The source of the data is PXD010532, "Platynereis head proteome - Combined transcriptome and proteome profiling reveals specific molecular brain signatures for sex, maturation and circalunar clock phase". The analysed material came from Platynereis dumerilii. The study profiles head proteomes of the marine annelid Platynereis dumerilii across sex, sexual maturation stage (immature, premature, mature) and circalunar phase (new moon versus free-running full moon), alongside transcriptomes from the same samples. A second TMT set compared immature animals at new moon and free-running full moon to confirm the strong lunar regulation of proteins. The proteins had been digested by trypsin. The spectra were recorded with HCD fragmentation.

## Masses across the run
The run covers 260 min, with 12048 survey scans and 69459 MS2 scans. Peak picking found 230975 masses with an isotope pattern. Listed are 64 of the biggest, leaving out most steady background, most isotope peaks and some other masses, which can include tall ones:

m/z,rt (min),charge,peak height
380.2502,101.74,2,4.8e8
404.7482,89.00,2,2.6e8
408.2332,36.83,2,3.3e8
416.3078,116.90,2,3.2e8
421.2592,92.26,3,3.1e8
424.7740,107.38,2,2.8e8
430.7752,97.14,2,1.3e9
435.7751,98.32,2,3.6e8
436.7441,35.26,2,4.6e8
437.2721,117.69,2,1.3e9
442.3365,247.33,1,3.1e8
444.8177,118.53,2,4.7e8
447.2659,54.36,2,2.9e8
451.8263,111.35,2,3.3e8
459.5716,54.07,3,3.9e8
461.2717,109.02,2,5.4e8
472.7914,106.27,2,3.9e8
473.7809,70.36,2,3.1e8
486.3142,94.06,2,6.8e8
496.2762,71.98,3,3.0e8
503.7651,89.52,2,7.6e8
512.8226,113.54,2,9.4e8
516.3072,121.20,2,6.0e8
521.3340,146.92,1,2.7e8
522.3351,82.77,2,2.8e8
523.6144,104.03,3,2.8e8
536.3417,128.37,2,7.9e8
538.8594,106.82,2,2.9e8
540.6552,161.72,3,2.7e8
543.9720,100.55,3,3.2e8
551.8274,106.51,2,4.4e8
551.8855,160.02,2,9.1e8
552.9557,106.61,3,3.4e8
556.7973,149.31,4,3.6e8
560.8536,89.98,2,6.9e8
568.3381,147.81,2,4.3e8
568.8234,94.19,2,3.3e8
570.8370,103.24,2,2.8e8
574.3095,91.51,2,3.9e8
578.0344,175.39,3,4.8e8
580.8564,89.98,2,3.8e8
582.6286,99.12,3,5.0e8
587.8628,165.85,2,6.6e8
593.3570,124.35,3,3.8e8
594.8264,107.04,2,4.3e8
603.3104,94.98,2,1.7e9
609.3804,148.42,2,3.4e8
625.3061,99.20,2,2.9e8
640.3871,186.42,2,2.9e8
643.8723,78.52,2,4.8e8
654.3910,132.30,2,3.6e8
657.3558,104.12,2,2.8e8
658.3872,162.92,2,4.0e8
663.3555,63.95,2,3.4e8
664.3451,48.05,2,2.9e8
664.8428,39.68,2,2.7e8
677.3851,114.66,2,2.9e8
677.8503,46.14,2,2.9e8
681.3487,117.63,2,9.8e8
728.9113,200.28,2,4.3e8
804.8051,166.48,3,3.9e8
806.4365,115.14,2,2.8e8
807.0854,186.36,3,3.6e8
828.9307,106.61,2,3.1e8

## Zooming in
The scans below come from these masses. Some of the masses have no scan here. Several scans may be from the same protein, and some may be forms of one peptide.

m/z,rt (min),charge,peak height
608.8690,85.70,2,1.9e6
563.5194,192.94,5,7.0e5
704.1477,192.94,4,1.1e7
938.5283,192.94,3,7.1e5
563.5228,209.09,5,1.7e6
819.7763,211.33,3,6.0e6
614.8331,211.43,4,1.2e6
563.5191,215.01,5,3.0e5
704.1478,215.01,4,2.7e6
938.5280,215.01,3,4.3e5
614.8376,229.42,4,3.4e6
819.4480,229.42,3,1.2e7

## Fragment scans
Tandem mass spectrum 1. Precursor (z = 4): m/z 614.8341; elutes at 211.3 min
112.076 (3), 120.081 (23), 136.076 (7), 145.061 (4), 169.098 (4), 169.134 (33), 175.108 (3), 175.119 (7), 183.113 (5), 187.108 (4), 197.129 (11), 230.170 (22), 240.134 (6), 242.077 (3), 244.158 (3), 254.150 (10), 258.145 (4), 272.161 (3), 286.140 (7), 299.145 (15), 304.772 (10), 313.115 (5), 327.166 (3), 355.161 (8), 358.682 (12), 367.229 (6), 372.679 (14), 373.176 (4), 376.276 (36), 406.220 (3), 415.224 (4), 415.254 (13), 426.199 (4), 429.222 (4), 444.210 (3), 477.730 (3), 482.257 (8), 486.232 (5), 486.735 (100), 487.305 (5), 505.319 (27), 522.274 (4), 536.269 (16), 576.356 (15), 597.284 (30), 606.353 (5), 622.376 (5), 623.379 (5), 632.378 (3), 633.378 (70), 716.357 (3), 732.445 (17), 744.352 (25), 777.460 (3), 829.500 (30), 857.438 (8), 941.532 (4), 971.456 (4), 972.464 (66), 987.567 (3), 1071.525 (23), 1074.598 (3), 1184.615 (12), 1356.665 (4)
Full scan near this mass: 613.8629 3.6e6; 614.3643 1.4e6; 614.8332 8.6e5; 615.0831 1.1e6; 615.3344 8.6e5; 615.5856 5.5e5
Rank 1: (tmt)-HDDFLDVLN(deam)GLSAPVGAEK(tmt), probability 0.90
Peaks accounted for: 486.74 -> b_6²⁺ | 633.38 -> y_4 | 972.46 -> b_6 | 376.28 -> y_1 | 169.13 -> internal-PV-CO | 597.28 -> b_3 | 829.50 -> y_6 | 505.32 -> y_2 | 744.35 -> b_4 | 1071.53 -> b_7 | 120.08 -> imm F | 230.17 -> intact tag | 732.45 -> y_5 | 536.27 -> b_7²⁺ | 299.15 -> b_3²⁺ | 576.36 -> y_3 | 372.68 -> b_4²⁺ | 415.25 -> y_6²⁺ | 1184.62 -> b_8 | 197.13 -> internal-PV | 254.15 -> internal-PVG | 857.44 -> b_5 | 482.26 -> b_2 | 286.14 -> internal-LN(deam)G | 240.13 -> internal-GLS-H2O | 367.23 -> b_1 | 487.31 -> y_2-H2O | 258.15 -> internal-GLS | 429.22 -> b_5²⁺ | 169.10 -> internal-AP | 1356.67 -> b_10 | 477.73 -> b_6-H2O²⁺ | 244.16 -> y_2-H2O²⁺ | 987.57 -> y_8 | 716.36 -> a_4 | 272.16 -> internal-LSA

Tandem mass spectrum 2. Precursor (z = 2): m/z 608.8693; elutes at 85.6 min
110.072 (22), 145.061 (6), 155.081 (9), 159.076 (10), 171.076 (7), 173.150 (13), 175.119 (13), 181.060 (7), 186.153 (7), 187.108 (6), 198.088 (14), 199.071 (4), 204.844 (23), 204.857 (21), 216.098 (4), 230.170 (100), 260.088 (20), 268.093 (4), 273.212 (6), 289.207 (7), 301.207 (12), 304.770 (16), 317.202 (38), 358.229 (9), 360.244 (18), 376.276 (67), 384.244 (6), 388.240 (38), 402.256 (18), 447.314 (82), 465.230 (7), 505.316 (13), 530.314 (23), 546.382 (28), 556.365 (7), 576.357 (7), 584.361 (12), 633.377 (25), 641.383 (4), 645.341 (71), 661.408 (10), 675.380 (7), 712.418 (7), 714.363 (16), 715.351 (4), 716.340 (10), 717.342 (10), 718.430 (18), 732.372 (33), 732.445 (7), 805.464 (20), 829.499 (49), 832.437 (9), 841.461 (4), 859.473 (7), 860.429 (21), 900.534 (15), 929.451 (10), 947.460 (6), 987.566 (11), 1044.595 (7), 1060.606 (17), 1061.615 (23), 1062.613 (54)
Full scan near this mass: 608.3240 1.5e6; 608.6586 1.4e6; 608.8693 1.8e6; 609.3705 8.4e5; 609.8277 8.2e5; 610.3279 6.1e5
Against scan 1, the neutral mass is about 1239.58 Da lighter. Shared peaks include that scan's y_1, y_2, y_3, y_4, y_5 and y_6.
Rank 1: (tmt)-SAPVGAEK(tmt), probability 0.99
Peaks accounted for: 230.17 -> intact tag | 376.28 -> y_1 | 829.50 -> y_6 | 317.20 -> b_1 | 388.24 -> b_2 | 633.38 -> y_4 | 360.24 -> a_2 | 900.53 -> y_7 | 505.32 -> y_2 | 584.36 -> b_4 | 289.21 -> a_1 | 712.42 -> b_6 | 732.45 -> y_5 | 576.36 -> y_3 | 556.37 -> a_4 | 641.38 -> b_5 | 841.46 -> b_7

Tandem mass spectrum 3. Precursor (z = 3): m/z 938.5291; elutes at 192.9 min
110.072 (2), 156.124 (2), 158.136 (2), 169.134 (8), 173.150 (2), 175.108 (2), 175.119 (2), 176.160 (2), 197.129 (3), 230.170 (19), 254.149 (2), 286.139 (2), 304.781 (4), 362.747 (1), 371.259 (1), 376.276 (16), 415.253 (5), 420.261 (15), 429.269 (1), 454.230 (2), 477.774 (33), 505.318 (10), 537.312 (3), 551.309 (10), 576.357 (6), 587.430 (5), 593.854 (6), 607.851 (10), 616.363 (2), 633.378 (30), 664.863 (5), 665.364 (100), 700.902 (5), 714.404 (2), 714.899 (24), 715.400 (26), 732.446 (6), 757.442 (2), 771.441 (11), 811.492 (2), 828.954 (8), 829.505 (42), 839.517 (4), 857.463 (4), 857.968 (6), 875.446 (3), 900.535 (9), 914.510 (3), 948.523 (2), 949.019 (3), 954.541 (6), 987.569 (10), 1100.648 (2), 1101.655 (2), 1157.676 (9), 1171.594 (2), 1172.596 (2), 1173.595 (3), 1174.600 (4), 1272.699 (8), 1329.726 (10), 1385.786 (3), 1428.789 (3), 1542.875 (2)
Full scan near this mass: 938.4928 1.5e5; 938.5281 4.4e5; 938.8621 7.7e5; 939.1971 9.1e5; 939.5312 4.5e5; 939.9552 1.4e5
Against scan 1, this peptide measures about 357.26 Da heavier. Recurring here: that scan's y_1, y_2, y_3, y_4, y_5, y_6, y_6²⁺ and y_8. Shifted by that mass, divided by the ion's charge: that scan's b_2 to 839.52 (b_3 here), b_3 to 954.54 (b_4 here), b_3²⁺ to 477.77 (b_4²⁺ here), b_4²⁺ to 551.31 (b_5²⁺ here), b_5²⁺ to 607.85 (b_6²⁺ here).
Rank 1: (tmt)-K(tmt)HDDFLDVLN(deam)GLSAPVGAEK(tmt), probability 0.99
Peaks accounted for: 665.36 -> b_7²⁺ | 829.51 -> y_6 | 477.77 -> b_4²⁺ | 633.38 -> y_4 | 715.40 -> b_8²⁺ isotope | 714.90 -> b_8²⁺ | 230.17 -> intact tag | 376.28 -> y_1 | 420.26 -> b_3²⁺ | 771.44 -> b_9²⁺ | 505.32 -> y_2 | 551.31 -> b_5²⁺ | 1329.73 -> b_7 | 607.85 -> b_6²⁺ | 987.57 -> y_8 | 1157.68 -> y_10 | 900.54 -> y_7 | 169.13 -> internal-PV-CO | 1272.70 -> y_11 | 828.95 -> b_10²⁺ | 576.36 -> y_3 | 857.97 -> b_11²⁺ isotope | 732.45 -> y_5 | 954.54 -> b_4 | 587.43 -> b_1 | 415.25 -> y_6²⁺ | 857.46 -> b_11²⁺ | 839.52 -> b_3 | 1428.79 -> b_8 | 949.02 -> b_13-H2O²⁺ isotope | 197.13 -> internal-PV | 1385.79 -> y_12 | 254.15 -> internal-PVG | 1101.66 -> y_9 isotope | 286.14 -> internal-LN(deam)G | 811.49 -> y_6-H2O | 948.52 -> b_13-H2O²⁺ | 1100.65 -> y_9 | 110.07 -> imm H | 454.23 -> internal-PVGAE | 362.75 -> b_2²⁺

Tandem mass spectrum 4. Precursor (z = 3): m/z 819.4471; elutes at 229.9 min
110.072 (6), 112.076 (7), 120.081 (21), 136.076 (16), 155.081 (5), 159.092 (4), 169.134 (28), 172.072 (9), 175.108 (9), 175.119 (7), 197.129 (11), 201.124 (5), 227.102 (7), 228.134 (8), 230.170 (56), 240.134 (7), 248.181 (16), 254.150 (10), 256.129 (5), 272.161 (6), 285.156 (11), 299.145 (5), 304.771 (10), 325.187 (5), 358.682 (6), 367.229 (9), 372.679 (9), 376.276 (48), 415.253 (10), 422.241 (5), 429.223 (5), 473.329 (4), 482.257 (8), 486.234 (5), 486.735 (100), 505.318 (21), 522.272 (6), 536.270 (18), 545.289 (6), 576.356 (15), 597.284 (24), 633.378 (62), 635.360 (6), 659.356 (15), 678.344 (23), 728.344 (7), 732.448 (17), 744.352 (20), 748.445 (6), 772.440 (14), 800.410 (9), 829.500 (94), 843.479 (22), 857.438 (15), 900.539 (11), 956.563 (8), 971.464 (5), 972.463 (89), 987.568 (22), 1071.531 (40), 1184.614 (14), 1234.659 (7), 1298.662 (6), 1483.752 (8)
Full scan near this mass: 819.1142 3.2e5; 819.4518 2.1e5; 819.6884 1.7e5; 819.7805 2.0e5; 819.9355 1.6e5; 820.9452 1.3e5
Rank 1: (tmt)-HDDFLDVLNGLSAPVGAEK(tmt) picked at isotope +1, probability 0.99
Peaks accounted for: 486.74 -> b_6²⁺ | 829.50 -> y_6 | 972.46 -> b_6 | 633.38 -> y_4 | 230.17 -> intact tag | 376.28 -> y_1 | 1071.53 -> b_7 | 169.13 -> internal-PV-CO | 597.28 -> b_3 | 678.34 -> b_10²⁺ | 987.57 -> y_8 | 505.32 -> y_2 | 120.08 -> imm F | 744.35 -> b_4 | 536.27 -> b_7²⁺ | 732.45 -> y_5 | 576.36 -> y_3 | 857.44 -> b_5 | 1184.61 -> b_8 | 197.13 -> internal-PV | 285.16 -> internal-LNG | 900.54 -> y_7 | 415.25 -> y_6²⁺ | 254.15 -> internal-PVG | 367.23 -> b_1 | 372.68 -> b_4²⁺ | 172.07 -> internal-NG | 482.26 -> b_2 | 228.13 -> internal-LN | 1298.66 -> b_9 | 110.07 -> imm H | 272.16 -> internal-LSA | 299.15 -> b_3²⁺ | 256.13 -> internal-SAP | 325.19 -> internal-APVG | 429.22 -> b_5²⁺ | 201.12 -> internal-LS

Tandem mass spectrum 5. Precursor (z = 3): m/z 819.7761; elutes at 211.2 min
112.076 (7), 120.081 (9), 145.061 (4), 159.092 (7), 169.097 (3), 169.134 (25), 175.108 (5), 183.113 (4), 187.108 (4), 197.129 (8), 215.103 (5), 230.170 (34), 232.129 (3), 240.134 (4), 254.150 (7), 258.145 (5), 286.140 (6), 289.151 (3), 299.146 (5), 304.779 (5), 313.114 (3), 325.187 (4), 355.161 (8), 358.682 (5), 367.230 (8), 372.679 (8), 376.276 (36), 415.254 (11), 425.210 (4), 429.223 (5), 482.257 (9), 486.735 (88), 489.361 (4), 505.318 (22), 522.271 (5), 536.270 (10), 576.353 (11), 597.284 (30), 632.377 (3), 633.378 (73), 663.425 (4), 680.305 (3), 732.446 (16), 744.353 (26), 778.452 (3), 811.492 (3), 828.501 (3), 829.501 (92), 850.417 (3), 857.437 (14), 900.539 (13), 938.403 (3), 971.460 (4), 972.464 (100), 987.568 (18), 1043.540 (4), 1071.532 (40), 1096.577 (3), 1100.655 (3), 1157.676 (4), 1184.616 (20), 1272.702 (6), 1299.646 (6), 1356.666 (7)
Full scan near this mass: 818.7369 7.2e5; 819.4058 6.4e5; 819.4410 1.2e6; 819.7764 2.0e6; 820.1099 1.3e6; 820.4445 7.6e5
Rank 1: (tmt)-HDDFLDVLN(deam)GLSAPVGAEK(tmt) picked at isotope +1, probability 0.90
Peaks accounted for: 972.46 -> b_6 | 829.50 -> y_6 | 486.74 -> b_6²⁺ | 633.38 -> y_4 | 1071.53 -> b_7 | 376.28 -> y_1 | 230.17 -> intact tag | 597.28 -> b_3 | 744.35 -> b_4 | 169.13 -> internal-PV-CO | 505.32 -> y_2 | 1184.62 -> b_8 | 987.57 -> y_8 | 732.45 -> y_5 | 857.44 -> b_5 | 900.54 -> y_7 | 415.25 -> y_6²⁺ | 576.35 -> y_3 | 536.27 -> b_7²⁺ | 120.08 -> imm F | 482.26 -> b_2 | 197.13 -> internal-PV | 367.23 -> b_1 | 372.68 -> b_4²⁺ | 1356.67 -> b_10 | 254.15 -> internal-PVG | 1272.70 -> y_11 | 1299.65 -> b_9 | 286.14 -> internal-LN(deam)G | 215.10 -> internal-DV | 299.15 -> b_3²⁺ | 258.15 -> internal-GLS | 429.22 -> b_5²⁺ | 187.11 -> internal-DV-CO | 1043.54 -> a_7 | 1157.68 -> y_10 | 240.13 -> internal-GLS-H2O | 325.19 -> internal-APVG | 1100.66 -> y_9 | 169.10 -> internal-AP | 811.49 -> y_6-H2O

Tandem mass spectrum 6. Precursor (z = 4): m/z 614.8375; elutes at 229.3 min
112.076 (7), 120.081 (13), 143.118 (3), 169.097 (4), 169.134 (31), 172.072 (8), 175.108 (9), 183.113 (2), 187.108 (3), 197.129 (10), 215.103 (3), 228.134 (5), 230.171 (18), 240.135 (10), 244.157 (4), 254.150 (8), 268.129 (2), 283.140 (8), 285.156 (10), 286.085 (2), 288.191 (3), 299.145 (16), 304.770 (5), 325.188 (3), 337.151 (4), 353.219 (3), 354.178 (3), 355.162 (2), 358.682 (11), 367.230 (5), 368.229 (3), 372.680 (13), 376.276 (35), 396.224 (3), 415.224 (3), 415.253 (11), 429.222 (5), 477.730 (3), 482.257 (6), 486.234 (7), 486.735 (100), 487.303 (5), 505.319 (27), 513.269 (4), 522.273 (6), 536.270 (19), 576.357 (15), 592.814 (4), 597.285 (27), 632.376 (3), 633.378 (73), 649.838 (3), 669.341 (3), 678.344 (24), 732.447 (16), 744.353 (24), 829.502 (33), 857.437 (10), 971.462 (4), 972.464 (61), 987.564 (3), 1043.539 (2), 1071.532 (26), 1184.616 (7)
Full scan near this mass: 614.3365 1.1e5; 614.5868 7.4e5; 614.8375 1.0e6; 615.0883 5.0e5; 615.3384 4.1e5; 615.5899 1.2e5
Rank 1: (tmt)-HDDFLDVLNGLSAPVGAEK(tmt) picked at isotope +1, probability 0.99
Peaks accounted for: 486.74 -> b_6²⁺ | 633.38 -> y_4 | 972.46 -> b_6 | 376.28 -> y_1 | 829.50 -> y_6 | 169.13 -> internal-PV-CO | 505.32 -> y_2 | 597.29 -> b_3 | 1071.53 -> b_7 | 744.35 -> b_4 | 678.34 -> b_10²⁺ | 536.27 -> b_7²⁺ | 230.17 -> intact tag | 732.45 -> y_5 | 299.15 -> b_3²⁺ | 576.36 -> y_3 | 120.08 -> imm F | 372.68 -> b_4²⁺ | 415.25 -> y_6²⁺ | 197.13 -> internal-PV | 857.44 -> b_5 | 285.16 -> internal-LNG | 172.07 -> internal-NG | 254.15 -> internal-PVG | 1184.62 -> b_8 | 482.26 -> b_2 | 429.22 -> b_5²⁺ | 367.23 -> b_1 | 228.13 -> internal-LN | 169.10 -> internal-AP | 244.16 -> y_2-H2O²⁺ | 592.81 -> b_8²⁺ | 987.56 -> y_8 | 649.84 -> b_9²⁺ | 187.11 -> internal-DV-CO | 325.19 -> internal-APVG | 477.73 -> b_6-H2O²⁺ | 215.10 -> internal-DV | 669.34 -> b_10-H2O²⁺ | 1043.54 -> a_7

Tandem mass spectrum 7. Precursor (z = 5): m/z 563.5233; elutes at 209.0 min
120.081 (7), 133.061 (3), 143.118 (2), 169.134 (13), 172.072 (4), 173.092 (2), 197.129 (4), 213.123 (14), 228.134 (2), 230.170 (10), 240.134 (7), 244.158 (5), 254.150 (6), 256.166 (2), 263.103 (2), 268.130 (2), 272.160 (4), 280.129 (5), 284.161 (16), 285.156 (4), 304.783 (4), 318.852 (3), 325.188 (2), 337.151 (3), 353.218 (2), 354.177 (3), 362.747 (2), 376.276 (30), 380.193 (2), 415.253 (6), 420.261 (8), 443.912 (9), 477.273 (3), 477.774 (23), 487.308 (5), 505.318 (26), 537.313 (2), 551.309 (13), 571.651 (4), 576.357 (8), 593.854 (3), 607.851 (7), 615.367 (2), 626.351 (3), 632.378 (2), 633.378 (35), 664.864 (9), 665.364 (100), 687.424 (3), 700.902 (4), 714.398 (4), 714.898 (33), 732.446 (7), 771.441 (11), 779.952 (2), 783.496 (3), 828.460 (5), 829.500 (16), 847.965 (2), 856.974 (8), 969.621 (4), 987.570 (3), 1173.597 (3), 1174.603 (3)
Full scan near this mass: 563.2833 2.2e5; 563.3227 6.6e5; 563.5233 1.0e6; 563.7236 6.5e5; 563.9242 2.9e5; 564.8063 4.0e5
Rank 1: (tmt)-K(tmt)HDDFLDVLNGLSAPVGAEK(tmt) picked at isotope +1, probability 0.99
Peaks accounted for: 665.36 -> b_7²⁺ | 633.38 -> y_4 | 714.90 -> b_8²⁺ | 376.28 -> y_1 | 505.32 -> y_2 | 477.77 -> b_4²⁺ | 829.50 -> y_6 | 551.31 -> b_5²⁺ | 169.13 -> internal-PV-CO | 771.44 -> b_9²⁺ | 230.17 -> intact tag | 443.91 -> b_7³⁺ | 420.26 -> b_3²⁺ | 856.97 -> b_11²⁺ | 576.36 -> y_3 | 607.85 -> b_6²⁺ | 120.08 -> imm F | 732.45 -> y_5 | 254.15 -> internal-PVG | 415.25 -> y_6²⁺ | 487.31 -> y_2-H2O | 244.16 -> y_2-H2O²⁺ | 828.46 -> b_10²⁺ | 571.65 -> b_11³⁺ | 197.13 -> internal-PV | 272.16 -> internal-LSA | 285.16 -> internal-LNG | 172.07 -> internal-NG | 318.85 -> b_4³⁺ | 987.57 -> y_8 | 228.13 -> internal-LN | 362.75 -> b_2²⁺ | 263.10 -> internal-DF | 847.97 -> b_11-H2O²⁺ | 615.37 -> y_4-H2O | 325.19 -> internal-APVG

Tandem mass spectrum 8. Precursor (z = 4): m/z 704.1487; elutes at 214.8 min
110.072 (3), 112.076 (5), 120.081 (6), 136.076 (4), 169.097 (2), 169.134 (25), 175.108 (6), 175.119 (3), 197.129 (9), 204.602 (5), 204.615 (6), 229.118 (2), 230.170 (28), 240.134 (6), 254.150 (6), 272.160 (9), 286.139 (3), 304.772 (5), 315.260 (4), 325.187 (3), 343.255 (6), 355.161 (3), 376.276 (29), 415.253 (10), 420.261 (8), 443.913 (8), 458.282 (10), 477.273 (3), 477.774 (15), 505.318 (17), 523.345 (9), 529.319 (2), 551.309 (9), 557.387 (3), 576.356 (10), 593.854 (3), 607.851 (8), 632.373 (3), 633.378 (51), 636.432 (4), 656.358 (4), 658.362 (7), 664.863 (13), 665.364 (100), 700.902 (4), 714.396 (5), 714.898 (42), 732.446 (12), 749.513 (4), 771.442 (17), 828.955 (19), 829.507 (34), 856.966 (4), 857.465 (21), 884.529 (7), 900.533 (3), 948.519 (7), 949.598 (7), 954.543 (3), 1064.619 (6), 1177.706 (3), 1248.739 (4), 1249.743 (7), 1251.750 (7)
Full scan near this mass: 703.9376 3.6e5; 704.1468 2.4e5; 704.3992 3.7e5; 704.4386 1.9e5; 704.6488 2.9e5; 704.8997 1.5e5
The same neutral mass as scan 3, in a different charge state, but 22 min later. Recurring here: scan 3's y_1, y_2, y_3, y_4, y_5, y_6, y_6²⁺ and y_7.
Rank 1: (tmt)-K(tmt)HDDFLDVLN(deam)GLSAPVGAEK(tmt), probability 0.90
Peaks accounted for: 665.36 -> b_7²⁺ | 633.38 -> y_4 | 714.90 -> b_8²⁺ | 829.51 -> y_6 | 376.28 -> y_1 | 230.17 -> intact tag | 169.13 -> internal-PV-CO | 857.47 -> b_11²⁺ | 828.96 -> b_10²⁺ | 505.32 -> y_2 | 771.44 -> b_9²⁺ | 477.77 -> b_4²⁺ | 732.45 -> y_5 | 415.25 -> y_6²⁺ | 576.36 -> y_3 | 551.31 -> b_5²⁺ | 197.13 -> internal-PV | 272.16 -> internal-LSA | 420.26 -> b_3²⁺ | 607.85 -> b_6²⁺ | 443.91 -> b_7³⁺ | 948.52 -> b_13-H2O²⁺ | 120.08 -> imm F | 254.15 -> internal-PVG | 656.36 -> b_7-H2O²⁺ | 286.14 -> internal-LN(deam)G | 110.07 -> imm H | 900.53 -> y_7 | 954.54 -> b_4 | 325.19 -> internal-APVG | 229.12 -> internal-LD | 169.10 -> internal-AP

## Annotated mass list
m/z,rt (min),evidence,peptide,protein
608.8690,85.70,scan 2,(tmt)-SAPVGAEK(tmt),Myohemerythrin (A0A411F675)
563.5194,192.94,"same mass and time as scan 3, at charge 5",(tmt)-K(tmt)HDDFLDVLN(deam)GLSAPVGAEK(tmt),Myohemerythrin (A0A411F675)
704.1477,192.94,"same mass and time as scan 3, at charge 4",(tmt)-K(tmt)HDDFLDVLN(deam)GLSAPVGAEK(tmt),Myohemerythrin (A0A411F675)
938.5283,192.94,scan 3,(tmt)-K(tmt)HDDFLDVLN(deam)GLSAPVGAEK(tmt),Myohemerythrin (A0A411F675)
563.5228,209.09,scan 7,(tmt)-K(tmt)HDDFLDVLNGLSAPVGAEK(tmt) picked at isotope +1,Myohemerythrin (A0A411F675)
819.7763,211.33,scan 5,(tmt)-HDDFLDVLN(deam)GLSAPVGAEK(tmt) picked at isotope +1,Myohemerythrin (A0A411F675)
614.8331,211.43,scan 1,(tmt)-HDDFLDVLN(deam)GLSAPVGAEK(tmt),Myohemerythrin (A0A411F675)
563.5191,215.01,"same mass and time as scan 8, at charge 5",(tmt)-K(tmt)HDDFLDVLN(deam)GLSAPVGAEK(tmt),Myohemerythrin (A0A411F675)
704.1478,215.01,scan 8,(tmt)-K(tmt)HDDFLDVLN(deam)GLSAPVGAEK(tmt),Myohemerythrin (A0A411F675)
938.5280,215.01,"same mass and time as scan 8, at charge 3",(tmt)-K(tmt)HDDFLDVLN(deam)GLSAPVGAEK(tmt),Myohemerythrin (A0A411F675)
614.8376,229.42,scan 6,(tmt)-HDDFLDVLNGLSAPVGAEK(tmt) picked at isotope +1,Myohemerythrin (A0A411F675)
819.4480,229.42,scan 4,(tmt)-HDDFLDVLNGLSAPVGAEK(tmt) picked at isotope +1,Myohemerythrin (A0A411F675)

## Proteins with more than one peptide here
- Scans 1, 2, 3, 4, 5, 6, 7 and 8: 3 peptides of Myohemerythrin (A0A411F675, Platynereis dumerilii). These scans cover residues 79-98 of its 126 residues.